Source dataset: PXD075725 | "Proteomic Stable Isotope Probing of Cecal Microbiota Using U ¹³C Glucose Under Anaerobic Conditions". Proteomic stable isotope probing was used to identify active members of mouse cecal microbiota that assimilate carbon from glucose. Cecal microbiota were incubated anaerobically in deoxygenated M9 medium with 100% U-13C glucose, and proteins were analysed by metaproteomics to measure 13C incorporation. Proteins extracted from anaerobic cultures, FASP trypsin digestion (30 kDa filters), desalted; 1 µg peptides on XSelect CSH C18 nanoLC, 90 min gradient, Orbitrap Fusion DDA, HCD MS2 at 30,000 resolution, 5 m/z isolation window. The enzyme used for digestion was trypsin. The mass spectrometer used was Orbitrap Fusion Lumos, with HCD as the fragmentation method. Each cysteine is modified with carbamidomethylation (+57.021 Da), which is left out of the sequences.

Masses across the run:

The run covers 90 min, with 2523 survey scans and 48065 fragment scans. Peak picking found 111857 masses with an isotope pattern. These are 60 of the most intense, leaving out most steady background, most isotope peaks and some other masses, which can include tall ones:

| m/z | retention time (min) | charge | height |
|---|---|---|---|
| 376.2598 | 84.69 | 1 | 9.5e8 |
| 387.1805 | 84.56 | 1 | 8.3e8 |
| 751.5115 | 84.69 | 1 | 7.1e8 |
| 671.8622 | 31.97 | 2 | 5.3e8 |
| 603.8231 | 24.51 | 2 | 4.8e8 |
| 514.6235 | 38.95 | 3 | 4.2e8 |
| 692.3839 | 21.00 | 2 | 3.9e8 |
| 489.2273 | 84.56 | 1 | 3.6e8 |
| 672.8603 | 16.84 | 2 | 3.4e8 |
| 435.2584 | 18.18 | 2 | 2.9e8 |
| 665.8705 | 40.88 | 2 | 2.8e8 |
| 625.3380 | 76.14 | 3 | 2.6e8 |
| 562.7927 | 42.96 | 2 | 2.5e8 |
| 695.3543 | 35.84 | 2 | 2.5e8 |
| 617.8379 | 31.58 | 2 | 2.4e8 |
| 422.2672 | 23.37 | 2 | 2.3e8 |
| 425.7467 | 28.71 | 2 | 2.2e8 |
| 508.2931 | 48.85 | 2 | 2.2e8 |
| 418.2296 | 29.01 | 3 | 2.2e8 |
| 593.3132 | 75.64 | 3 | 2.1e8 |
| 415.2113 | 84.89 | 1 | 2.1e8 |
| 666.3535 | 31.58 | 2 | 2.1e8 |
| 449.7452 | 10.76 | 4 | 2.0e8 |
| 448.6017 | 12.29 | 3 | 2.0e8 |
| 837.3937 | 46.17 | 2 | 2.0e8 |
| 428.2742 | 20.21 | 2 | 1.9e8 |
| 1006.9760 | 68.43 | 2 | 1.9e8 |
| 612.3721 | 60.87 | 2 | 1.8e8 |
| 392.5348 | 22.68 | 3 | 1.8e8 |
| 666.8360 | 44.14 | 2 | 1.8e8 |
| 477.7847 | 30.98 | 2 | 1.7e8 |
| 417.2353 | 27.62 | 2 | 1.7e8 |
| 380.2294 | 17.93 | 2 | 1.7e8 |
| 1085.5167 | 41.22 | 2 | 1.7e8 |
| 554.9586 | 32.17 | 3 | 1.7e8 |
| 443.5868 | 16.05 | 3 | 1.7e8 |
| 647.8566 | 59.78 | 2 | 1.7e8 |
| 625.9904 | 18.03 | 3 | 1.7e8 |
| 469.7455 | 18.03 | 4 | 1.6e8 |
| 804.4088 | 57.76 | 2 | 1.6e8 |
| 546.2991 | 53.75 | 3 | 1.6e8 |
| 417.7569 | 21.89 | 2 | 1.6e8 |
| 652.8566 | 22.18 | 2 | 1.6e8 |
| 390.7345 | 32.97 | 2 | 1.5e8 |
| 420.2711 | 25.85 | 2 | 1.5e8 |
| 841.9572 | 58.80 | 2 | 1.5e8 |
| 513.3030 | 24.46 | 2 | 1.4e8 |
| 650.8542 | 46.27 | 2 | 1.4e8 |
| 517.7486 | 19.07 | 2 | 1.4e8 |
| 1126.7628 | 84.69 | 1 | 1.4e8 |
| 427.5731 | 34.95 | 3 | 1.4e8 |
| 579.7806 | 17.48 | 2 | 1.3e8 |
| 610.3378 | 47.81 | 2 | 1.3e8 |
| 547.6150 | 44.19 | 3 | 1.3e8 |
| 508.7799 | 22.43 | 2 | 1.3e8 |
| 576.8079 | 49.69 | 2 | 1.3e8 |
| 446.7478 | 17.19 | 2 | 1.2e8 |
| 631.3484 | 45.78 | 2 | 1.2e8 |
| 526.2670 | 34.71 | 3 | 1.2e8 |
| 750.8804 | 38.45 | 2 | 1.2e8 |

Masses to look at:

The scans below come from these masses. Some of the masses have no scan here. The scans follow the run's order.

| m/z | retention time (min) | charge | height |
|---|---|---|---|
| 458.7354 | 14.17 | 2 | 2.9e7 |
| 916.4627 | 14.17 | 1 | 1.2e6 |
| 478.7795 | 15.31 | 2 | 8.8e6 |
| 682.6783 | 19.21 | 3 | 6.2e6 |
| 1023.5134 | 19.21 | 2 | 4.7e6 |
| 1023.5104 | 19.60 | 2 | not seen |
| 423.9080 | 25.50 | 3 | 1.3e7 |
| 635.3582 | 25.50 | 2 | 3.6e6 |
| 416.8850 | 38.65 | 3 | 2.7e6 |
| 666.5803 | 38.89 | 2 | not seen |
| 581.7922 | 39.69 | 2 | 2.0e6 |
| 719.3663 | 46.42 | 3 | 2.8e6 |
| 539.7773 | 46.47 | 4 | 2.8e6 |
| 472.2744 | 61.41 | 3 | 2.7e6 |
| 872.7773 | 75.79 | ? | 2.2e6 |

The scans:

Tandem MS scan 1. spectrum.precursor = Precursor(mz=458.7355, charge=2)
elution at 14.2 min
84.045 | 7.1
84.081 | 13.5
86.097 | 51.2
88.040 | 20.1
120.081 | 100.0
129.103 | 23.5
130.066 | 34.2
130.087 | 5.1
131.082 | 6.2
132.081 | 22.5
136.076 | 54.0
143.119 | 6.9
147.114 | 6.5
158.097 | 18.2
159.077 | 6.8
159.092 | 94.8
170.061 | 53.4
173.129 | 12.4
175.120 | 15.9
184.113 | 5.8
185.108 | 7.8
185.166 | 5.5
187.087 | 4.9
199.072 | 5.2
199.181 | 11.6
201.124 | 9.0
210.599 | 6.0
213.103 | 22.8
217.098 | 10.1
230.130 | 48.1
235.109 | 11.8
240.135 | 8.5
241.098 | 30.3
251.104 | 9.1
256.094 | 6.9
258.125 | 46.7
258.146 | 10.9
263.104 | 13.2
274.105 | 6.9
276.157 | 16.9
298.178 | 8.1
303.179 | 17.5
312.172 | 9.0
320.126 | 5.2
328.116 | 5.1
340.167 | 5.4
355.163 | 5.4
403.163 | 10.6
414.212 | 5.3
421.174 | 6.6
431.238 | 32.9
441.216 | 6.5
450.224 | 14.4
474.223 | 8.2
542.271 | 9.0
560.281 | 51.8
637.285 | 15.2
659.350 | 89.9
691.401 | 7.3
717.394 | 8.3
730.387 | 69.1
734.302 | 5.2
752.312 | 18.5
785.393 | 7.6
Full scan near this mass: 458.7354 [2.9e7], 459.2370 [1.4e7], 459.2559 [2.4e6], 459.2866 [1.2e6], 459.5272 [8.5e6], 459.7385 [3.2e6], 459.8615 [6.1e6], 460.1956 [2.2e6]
Sequence: WAVEQGAR
Posterior probability: 99%
Assigned peaks: 84.045: Imm-E-18; 159.092: Imm-W; 175.120: y1; 230.130: a2; 258.125: b2; 303.179: y3; 414.212: y4-17; 431.238: y4; 450.224: precursor-17(2+); 542.271: y5-18; 560.281: y5; 659.350: y6; 730.387: y7

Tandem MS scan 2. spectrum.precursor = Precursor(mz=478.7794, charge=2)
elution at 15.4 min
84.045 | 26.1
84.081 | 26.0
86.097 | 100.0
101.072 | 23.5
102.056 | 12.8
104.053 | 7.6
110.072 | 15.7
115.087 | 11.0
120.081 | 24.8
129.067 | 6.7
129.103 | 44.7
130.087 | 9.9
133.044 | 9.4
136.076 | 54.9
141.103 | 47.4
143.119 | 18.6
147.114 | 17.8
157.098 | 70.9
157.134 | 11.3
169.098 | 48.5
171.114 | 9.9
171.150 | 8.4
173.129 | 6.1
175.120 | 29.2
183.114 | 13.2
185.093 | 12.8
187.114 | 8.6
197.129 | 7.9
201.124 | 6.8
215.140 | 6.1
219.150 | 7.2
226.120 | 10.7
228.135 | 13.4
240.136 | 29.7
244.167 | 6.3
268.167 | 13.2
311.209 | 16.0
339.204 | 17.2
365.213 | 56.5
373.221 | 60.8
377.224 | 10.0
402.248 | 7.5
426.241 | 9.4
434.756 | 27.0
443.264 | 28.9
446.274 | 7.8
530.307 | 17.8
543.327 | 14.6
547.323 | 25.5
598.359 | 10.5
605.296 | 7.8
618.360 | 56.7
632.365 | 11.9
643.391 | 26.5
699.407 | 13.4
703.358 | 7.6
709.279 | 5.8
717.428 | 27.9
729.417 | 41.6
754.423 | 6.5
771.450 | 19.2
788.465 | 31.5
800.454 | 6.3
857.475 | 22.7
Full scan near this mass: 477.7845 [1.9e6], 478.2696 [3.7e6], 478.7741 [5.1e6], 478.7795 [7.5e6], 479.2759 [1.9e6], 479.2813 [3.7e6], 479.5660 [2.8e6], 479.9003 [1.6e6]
Sequence: APAVATAISR
Posterior probability: 99%
Assigned peaks: 86.097: Imm-L/I; 141.103: a2; 169.098: b2; 175.120: y1; 240.136: b3; 268.167: PAV internal; 311.209: a4; 339.204: b4; 443.264: y9(2+); 446.274: y4; 547.323: y5; 618.360: y6; 717.428: y7; 788.465: y8

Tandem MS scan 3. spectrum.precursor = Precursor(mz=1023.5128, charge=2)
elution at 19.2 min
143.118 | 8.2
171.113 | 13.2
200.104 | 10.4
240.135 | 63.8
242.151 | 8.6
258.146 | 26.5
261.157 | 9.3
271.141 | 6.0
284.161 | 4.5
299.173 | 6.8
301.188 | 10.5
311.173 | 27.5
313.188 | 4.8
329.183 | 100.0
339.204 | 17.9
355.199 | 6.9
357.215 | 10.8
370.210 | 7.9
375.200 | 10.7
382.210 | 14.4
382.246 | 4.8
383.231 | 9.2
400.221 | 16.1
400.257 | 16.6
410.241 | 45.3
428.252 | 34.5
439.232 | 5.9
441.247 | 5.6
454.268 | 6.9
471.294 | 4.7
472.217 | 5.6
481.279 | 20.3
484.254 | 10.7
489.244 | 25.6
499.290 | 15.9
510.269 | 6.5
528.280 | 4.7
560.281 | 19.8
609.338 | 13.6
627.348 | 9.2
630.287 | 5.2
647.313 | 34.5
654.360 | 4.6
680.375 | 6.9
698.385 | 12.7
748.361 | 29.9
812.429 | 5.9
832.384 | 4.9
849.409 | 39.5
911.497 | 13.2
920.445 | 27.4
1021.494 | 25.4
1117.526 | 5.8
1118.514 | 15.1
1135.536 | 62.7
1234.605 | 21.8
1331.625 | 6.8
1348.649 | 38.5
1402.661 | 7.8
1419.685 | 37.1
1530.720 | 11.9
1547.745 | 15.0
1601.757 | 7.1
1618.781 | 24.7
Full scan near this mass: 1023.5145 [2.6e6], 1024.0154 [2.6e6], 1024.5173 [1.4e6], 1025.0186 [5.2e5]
Sequence: ASVAVAQANVNTATTSANNNK
Posterior probability: 98%
Assigned peaks: 143.118: VA-28 internal; 171.113: VA internal; 200.104: AQ internal; 240.135: b3-18; 242.151: AVA internal; 258.146: b3; 261.157: y2; 271.141: AQA internal; 299.173: VAQ internal; 301.188: a4; 311.173: b4-18; 329.183: b4; 357.215: SVAV internal; 370.210: AVAQ internal; 375.200: y3; 400.257: a5; 410.241: b5-18; 428.252: b5; 471.294: a6; 472.217: y4-17; 481.279: b6-18; 489.244: y4; 499.290: b6; 560.281: y5; 609.338: b7-18; 627.348: b7; 630.287: y6-17; 647.313: y6; 680.375: b8-18; 698.385: b8; 748.361: y7; 812.429: b9; 832.384: y8-17; 849.409: y8; 911.497: b10; 920.445: y9; 1021.494: y10; 1117.526: y11-18; 1118.514: y11-17; 1135.536: y11; 1234.605: y12; 1331.625: y13-17; 1348.649: y13; 1402.661: y14-17; 1419.685: y14; 1530.720: y15-17; 1547.745: y15; 1601.757: y16-17; 1618.781: y16

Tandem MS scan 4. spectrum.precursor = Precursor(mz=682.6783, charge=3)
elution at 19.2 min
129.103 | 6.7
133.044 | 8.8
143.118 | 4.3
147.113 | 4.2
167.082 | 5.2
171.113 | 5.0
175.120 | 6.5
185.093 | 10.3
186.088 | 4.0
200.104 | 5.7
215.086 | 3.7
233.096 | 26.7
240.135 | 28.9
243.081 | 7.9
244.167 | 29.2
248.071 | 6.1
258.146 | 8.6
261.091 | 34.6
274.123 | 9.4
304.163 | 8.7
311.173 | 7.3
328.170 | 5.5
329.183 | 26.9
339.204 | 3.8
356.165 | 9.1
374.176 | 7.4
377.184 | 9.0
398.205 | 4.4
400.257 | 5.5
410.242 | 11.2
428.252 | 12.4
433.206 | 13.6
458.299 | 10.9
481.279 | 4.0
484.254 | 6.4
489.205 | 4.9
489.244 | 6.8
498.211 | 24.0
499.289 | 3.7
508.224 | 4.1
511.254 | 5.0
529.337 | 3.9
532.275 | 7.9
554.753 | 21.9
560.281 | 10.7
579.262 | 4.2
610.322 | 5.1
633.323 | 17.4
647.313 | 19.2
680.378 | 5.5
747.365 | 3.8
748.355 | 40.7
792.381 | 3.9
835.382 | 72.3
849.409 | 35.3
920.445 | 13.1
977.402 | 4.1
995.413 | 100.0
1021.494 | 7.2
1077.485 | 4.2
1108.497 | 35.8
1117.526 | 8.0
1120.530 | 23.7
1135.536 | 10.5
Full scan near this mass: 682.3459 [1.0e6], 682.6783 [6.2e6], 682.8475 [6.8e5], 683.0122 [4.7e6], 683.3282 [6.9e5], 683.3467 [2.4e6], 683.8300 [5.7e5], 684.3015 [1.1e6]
The same neutral mass as scan 3, in a different charge state and at about the same time. Shared peaks include that scan's y4, y5, y6, y7, y8, y9, y10 and y11.
Sequence: ASVAVAQANVNTATTSANNNK
Posterior probability: 99%
Assigned peaks: 129.103: y1-18; 147.113: y1; 240.135: b3-18; 258.146: b3; 311.173: b4-18; 329.183: b4; 400.257: a5; 410.242: b5-18; 428.252: b5; 481.279: b6-18; 489.244: y4; 499.289: b6; 511.254: y10(2+); 560.281: y5; 610.322: b7-17; 647.313: y6; 680.378: b8-18; 748.355: y7; 849.409: y8; 920.445: y9; 1021.494: y10; 1117.526: y11-18; 1135.536: y11

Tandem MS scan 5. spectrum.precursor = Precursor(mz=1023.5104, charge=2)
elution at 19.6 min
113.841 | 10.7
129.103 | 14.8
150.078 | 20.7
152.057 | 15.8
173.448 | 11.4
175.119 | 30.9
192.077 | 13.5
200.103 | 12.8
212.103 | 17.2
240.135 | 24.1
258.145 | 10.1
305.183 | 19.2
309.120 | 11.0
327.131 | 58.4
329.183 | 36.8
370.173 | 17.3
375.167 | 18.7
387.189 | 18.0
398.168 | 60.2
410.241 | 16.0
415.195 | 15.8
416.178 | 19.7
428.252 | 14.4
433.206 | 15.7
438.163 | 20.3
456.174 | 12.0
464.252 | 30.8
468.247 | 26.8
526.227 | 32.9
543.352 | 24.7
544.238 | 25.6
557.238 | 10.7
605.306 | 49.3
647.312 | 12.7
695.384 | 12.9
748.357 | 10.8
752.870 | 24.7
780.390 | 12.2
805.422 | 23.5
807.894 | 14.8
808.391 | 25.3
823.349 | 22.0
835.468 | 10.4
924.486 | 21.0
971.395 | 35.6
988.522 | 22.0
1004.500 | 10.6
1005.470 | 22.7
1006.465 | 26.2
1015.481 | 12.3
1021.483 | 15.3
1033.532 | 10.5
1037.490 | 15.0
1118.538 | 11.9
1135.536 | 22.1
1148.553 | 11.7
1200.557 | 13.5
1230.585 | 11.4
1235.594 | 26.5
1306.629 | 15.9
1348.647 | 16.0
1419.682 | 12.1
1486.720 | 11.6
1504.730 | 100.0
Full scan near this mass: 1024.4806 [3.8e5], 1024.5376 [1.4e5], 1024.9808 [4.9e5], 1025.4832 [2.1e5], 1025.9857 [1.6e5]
The same precursor as scan 3 and at about the same time. Shared peaks include that scan's b4, b5, y6, y7, y10, y11, y13 and y14.
Sequence: ASVAVAQANVNTATTSANNNK
Posterior probability: 90%
Assigned peaks: 129.103: y1-18; 240.135: b3-18; 258.145: b3; 329.183: b4; 410.241: b5-18; 428.252: b5; 647.312: y6; 748.357: y7; 1021.483: y10; 1135.536: y11; 1348.647: y13; 1419.682: y14
Apparently also in the isolation window: EGTGAQPTASDEVTVHYTGK, 2+, precursor 1024.48. Ions: 305.183: y3; 416.178: b5; 468.247: y4; 544.238: b6; 605.306: y5; 805.422: y7; 1033.532: y9; 1148.553: y10; 1235.594: y11; 1306.629: y12; 1504.730: y14

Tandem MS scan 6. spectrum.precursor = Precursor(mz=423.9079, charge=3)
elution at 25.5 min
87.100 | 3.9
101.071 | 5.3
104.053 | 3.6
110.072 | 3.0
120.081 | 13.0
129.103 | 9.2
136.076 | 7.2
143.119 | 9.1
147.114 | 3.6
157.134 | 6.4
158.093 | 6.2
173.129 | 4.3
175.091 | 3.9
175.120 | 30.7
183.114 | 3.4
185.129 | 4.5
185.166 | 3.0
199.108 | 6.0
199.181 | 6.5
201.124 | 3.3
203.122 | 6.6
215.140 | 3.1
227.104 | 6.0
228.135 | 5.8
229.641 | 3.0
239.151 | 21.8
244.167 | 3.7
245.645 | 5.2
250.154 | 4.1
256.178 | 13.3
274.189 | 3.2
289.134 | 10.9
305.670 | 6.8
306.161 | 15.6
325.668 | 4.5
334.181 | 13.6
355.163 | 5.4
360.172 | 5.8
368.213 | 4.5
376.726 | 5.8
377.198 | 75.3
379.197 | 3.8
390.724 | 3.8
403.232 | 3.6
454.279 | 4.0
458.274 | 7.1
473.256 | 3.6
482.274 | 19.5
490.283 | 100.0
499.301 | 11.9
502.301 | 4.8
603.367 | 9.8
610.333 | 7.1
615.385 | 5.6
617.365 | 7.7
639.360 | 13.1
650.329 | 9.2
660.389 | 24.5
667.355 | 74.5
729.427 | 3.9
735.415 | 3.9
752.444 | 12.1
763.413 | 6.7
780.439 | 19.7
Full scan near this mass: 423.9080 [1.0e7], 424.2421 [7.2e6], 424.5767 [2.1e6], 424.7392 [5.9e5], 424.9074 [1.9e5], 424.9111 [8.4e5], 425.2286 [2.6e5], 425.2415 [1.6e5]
Sequence: VRPEQGLLAMR
Posterior probability: 99%
Assigned peaks: 101.071: Imm-Q; 104.053: Imm-M; 157.134: LA-28 internal; 158.093: y1-17; 175.120: y1; 185.129: LA internal; 199.108: PE-28 internal; 227.104: PE internal; 239.151: b2-17; 245.645: y4(2+); 256.178: b2; 289.134: y2-17; 305.670: b5(2+); 306.161: y2; 325.668: b6-17(2+); 334.181: b6(2+); 355.163: PEQ internal; 360.172: y3-17; 377.198: y3; 390.724: b7(2+); 454.279: a4; 473.256: y4-17; 482.274: b4; 490.283: y4; 603.367: y5; 610.333: b5; 639.360: a6; 650.329: b6-17; 660.389: y6; 667.355: b6; 752.444: a7; 763.413: b7-17; 780.439: b7

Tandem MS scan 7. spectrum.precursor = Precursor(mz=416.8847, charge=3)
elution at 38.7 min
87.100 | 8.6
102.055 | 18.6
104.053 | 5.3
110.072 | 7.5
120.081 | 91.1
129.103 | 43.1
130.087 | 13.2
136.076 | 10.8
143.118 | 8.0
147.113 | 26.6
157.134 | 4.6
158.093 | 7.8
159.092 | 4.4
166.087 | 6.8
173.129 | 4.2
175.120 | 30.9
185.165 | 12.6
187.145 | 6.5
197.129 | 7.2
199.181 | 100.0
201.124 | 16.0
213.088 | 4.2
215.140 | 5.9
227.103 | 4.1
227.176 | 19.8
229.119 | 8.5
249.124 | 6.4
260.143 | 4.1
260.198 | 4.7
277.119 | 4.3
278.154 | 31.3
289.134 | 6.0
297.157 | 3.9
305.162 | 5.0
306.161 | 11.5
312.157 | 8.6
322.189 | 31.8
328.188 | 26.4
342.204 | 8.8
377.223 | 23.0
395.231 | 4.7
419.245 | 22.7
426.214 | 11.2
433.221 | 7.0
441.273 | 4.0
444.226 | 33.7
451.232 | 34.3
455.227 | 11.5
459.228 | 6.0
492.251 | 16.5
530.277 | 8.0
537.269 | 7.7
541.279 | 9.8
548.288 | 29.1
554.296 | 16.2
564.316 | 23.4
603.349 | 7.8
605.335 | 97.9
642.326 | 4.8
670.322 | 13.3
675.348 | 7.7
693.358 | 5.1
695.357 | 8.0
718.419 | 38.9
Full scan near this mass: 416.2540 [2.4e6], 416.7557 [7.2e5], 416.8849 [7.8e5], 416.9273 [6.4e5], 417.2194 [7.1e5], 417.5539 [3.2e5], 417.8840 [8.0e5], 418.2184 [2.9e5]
Sequence: KNPDVFEIMR
Posterior probability: 99%
Assigned peaks: 102.055: Imm-E; 104.053: Imm-M; 120.081: Imm-F; 158.093: y1-17; 175.120: y1; 289.134: y2-17; 306.161: y2; 312.157: PDV internal; 322.189: b3-18; 419.245: y3; 455.227: b4; 459.228: PDVF internal; 530.277: y4-18; 537.269: b5-17; 548.288: y4; 554.296: b5; 695.357: y5

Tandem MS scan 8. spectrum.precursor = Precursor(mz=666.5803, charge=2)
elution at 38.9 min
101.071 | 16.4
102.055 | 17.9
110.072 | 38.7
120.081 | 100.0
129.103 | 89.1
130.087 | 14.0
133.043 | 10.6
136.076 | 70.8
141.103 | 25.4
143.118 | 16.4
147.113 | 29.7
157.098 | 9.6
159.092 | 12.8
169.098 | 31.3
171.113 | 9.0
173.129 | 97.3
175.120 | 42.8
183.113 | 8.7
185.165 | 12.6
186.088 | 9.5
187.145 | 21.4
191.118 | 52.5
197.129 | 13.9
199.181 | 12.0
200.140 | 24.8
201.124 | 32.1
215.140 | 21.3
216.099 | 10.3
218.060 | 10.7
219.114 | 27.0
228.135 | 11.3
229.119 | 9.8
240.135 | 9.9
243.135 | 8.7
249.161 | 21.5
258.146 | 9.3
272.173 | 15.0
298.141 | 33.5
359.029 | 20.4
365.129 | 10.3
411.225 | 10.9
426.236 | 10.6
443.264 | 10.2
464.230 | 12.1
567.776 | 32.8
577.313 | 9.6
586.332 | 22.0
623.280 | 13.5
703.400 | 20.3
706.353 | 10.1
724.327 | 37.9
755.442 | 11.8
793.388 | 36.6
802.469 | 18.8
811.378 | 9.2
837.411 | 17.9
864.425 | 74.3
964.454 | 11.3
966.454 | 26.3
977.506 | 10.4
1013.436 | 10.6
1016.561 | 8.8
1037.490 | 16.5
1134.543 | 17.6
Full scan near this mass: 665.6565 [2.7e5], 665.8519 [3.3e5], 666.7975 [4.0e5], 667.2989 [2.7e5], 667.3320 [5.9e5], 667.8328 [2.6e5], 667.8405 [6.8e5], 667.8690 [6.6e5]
Sequence: not identified

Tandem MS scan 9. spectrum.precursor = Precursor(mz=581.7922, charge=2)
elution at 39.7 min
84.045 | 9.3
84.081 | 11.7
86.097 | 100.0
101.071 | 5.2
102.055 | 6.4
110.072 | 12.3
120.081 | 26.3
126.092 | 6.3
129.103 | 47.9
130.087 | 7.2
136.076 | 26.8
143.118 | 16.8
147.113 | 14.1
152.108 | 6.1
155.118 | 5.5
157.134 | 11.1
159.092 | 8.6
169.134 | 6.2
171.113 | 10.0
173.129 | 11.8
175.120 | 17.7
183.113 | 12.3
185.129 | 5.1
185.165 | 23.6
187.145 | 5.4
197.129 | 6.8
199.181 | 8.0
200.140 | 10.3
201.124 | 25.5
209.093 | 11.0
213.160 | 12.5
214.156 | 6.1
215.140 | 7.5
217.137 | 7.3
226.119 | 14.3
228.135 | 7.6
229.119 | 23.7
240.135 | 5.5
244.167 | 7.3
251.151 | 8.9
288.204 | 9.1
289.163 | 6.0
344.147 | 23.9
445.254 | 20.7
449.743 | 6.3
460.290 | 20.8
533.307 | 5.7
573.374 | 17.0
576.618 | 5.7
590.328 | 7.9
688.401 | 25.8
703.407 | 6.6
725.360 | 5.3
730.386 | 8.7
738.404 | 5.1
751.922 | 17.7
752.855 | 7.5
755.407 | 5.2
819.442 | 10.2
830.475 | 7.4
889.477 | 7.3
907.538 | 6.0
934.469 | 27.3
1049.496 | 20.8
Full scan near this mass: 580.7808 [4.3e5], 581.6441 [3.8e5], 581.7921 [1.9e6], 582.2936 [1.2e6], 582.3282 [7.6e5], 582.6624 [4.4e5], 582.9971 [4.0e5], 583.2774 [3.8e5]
Sequence: IDDMDISVVR
Posterior probability: 99%
Assigned peaks: 86.097: Imm-L/I; 175.120: y1; 201.124: a2; 229.119: b2; 344.147: b3; 460.290: y4; 573.374: y5; 688.401: y6; 819.442: y7; 934.469: y8; 1049.496: y9

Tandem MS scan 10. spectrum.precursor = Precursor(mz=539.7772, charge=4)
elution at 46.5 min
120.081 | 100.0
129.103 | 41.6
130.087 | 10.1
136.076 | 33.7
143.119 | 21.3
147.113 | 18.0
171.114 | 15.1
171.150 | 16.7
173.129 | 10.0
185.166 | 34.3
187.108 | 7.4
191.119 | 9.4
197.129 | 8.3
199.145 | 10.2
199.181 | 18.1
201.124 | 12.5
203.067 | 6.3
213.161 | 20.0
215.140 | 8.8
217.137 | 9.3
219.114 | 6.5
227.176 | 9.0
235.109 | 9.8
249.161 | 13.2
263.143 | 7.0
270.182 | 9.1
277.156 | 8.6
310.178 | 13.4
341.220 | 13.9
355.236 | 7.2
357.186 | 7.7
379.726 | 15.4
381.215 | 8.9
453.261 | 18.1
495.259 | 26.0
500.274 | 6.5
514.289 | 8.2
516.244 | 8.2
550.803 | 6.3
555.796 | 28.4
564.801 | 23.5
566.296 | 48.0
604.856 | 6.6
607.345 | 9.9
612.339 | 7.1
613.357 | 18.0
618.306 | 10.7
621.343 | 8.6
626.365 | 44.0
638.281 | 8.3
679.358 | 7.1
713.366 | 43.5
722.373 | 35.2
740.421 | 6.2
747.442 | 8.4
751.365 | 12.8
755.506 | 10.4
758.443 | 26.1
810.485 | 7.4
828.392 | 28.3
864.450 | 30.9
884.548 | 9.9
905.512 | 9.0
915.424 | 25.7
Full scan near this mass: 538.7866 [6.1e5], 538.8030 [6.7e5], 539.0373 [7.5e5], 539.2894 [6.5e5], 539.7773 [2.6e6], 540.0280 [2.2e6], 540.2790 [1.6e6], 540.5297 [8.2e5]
Sequence: KLEELKGADGSLSDFANAYK
Posterior probability: 99%
Assigned peaks: 120.081: Imm-F; 129.103: y1-18; 130.087: y1-17; 136.076: Imm-Y; 147.113: y1; 173.129: SL-28 internal; 191.119: FA-28 internal; 201.124: SL internal; 203.067: SD internal; 219.114: FA internal; 235.109: AY internal; 310.178: y2; 357.186: y6(2+); 381.215: y3; 495.259: y4; 500.274: b4; 555.796: b11-18(2+); 564.801: b11(2+); 566.296: y5; 612.339: b12-18(2+); 613.357: b5; 621.343: b12(2+); 713.366: y6; 722.373: b14(2+); 828.392: y7; 915.424: y8

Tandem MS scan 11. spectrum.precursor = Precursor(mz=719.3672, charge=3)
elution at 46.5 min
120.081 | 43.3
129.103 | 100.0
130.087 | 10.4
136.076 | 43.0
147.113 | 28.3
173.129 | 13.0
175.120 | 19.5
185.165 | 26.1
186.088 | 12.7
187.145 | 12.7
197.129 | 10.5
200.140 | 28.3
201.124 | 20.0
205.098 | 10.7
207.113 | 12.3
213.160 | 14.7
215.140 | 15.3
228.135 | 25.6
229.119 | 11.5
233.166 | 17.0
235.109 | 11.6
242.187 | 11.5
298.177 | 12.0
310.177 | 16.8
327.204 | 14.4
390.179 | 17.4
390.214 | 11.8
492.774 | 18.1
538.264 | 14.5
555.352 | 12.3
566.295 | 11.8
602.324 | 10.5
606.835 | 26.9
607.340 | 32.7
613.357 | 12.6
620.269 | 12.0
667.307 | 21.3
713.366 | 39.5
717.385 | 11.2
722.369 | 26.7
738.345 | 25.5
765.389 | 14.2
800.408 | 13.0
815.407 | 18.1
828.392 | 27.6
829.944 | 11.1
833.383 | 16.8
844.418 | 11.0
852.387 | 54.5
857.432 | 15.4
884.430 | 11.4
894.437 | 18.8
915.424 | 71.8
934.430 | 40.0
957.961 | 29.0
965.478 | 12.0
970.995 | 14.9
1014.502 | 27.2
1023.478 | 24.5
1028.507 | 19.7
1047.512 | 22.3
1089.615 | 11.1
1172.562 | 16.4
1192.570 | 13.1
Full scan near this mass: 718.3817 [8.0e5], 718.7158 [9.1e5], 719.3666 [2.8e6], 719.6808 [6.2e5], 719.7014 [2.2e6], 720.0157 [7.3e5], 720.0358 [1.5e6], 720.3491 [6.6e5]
The same neutral mass as scan 10, in a different charge state and at about the same time. Shared peaks include that scan's b5, b14(2+), y1, y2, y5, y6, y7 and y8.
Sequence: KLEELKGADGSLSDFANAYK
Posterior probability: 99%
Assigned peaks: 120.081: Imm-F; 129.103: y1-18; 130.087: y1-17; 136.076: Imm-Y; 147.113: y1; 242.187: b2; 298.177: b5-18(2+); 310.177: y2; 492.774: b9(2+); 566.295: y5; 613.357: b5; 713.366: y6; 722.369: b14(2+); 828.392: y7; 884.430: y17-18(2+); 915.424: y8; 957.961: y18(2+); 1014.502: y19(2+); 1028.507: y9; 1172.562: y11

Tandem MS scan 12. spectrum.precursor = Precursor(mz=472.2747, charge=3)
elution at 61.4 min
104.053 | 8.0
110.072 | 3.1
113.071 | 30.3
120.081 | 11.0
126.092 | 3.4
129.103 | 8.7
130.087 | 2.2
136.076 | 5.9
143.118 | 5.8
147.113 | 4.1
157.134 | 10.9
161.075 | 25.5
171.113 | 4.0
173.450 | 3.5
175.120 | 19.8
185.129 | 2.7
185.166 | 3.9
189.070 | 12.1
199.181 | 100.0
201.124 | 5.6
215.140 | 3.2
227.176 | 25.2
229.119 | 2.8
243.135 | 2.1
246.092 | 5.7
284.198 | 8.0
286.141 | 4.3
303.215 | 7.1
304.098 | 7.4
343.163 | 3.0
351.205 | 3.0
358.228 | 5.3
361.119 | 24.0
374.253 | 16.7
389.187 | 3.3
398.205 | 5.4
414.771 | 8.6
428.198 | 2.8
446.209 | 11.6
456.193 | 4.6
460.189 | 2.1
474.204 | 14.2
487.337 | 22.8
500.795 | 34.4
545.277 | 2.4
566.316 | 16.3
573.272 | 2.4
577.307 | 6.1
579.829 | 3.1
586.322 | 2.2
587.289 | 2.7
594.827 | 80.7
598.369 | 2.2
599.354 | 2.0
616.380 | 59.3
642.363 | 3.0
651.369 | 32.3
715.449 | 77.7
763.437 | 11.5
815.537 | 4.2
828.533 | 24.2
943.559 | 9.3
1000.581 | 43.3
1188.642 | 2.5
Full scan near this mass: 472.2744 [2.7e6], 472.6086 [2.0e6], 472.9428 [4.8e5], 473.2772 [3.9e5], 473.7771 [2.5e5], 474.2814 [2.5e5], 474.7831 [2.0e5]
Sequence: ILGMGDIVELAKR
Posterior probability: 99%
Assigned peaks: 104.053: Imm-M; 143.118: LG-28 internal; 157.134: LA-28 internal; 161.075: GM-28 internal; 171.113: LG internal; 175.120: y1; 185.129: LA internal; 189.070: GM internal; 199.181: a2; 201.124: DI-28 internal; 215.140: EL-28 internal; 227.176: b2; 229.119: DI internal; 243.135: EL internal; 246.092: GMG internal; 284.198: b3; 286.141: GDI internal; 303.215: y2; 304.098: MGD internal; 358.228: y6(2+); 361.119: GMGD internal; 374.253: y3; 414.771: y7(2+); 487.337: y4; 500.795: y9(2+); 566.316: y10(2+); 587.289: b6; 594.827: y11(2+); 598.369: y5-18; 599.354: y5-17; 616.380: y5; 642.363: y12-18(2+); 651.369: y12(2+); 715.449: y6; 828.533: y7; 943.559: y8; 1000.581: y9; 1188.642: y11

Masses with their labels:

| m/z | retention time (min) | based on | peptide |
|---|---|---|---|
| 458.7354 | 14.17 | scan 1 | WAVEQGAR |
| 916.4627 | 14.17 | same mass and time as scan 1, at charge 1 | WAVEQGAR |
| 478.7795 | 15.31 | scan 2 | APAVATAISR |
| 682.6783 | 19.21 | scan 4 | ASVAVAQANVNTATTSANNNK |
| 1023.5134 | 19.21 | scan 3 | ASVAVAQANVNTATTSANNNK |
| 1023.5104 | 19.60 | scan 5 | ASVAVAQANVNTATTSANNNK |
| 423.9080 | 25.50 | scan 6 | VRPEQGLLAMR |
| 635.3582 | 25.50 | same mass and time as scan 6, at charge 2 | VRPEQGLLAMR |
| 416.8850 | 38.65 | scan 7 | KNPDVFEIMR |
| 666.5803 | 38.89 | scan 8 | unassigned |
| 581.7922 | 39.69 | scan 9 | IDDMDISVVR |
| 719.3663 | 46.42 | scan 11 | KLEELKGADGSLSDFANAYK |
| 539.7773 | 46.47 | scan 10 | KLEELKGADGSLSDFANAYK |
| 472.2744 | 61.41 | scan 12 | ILGMGDIVELAKR |
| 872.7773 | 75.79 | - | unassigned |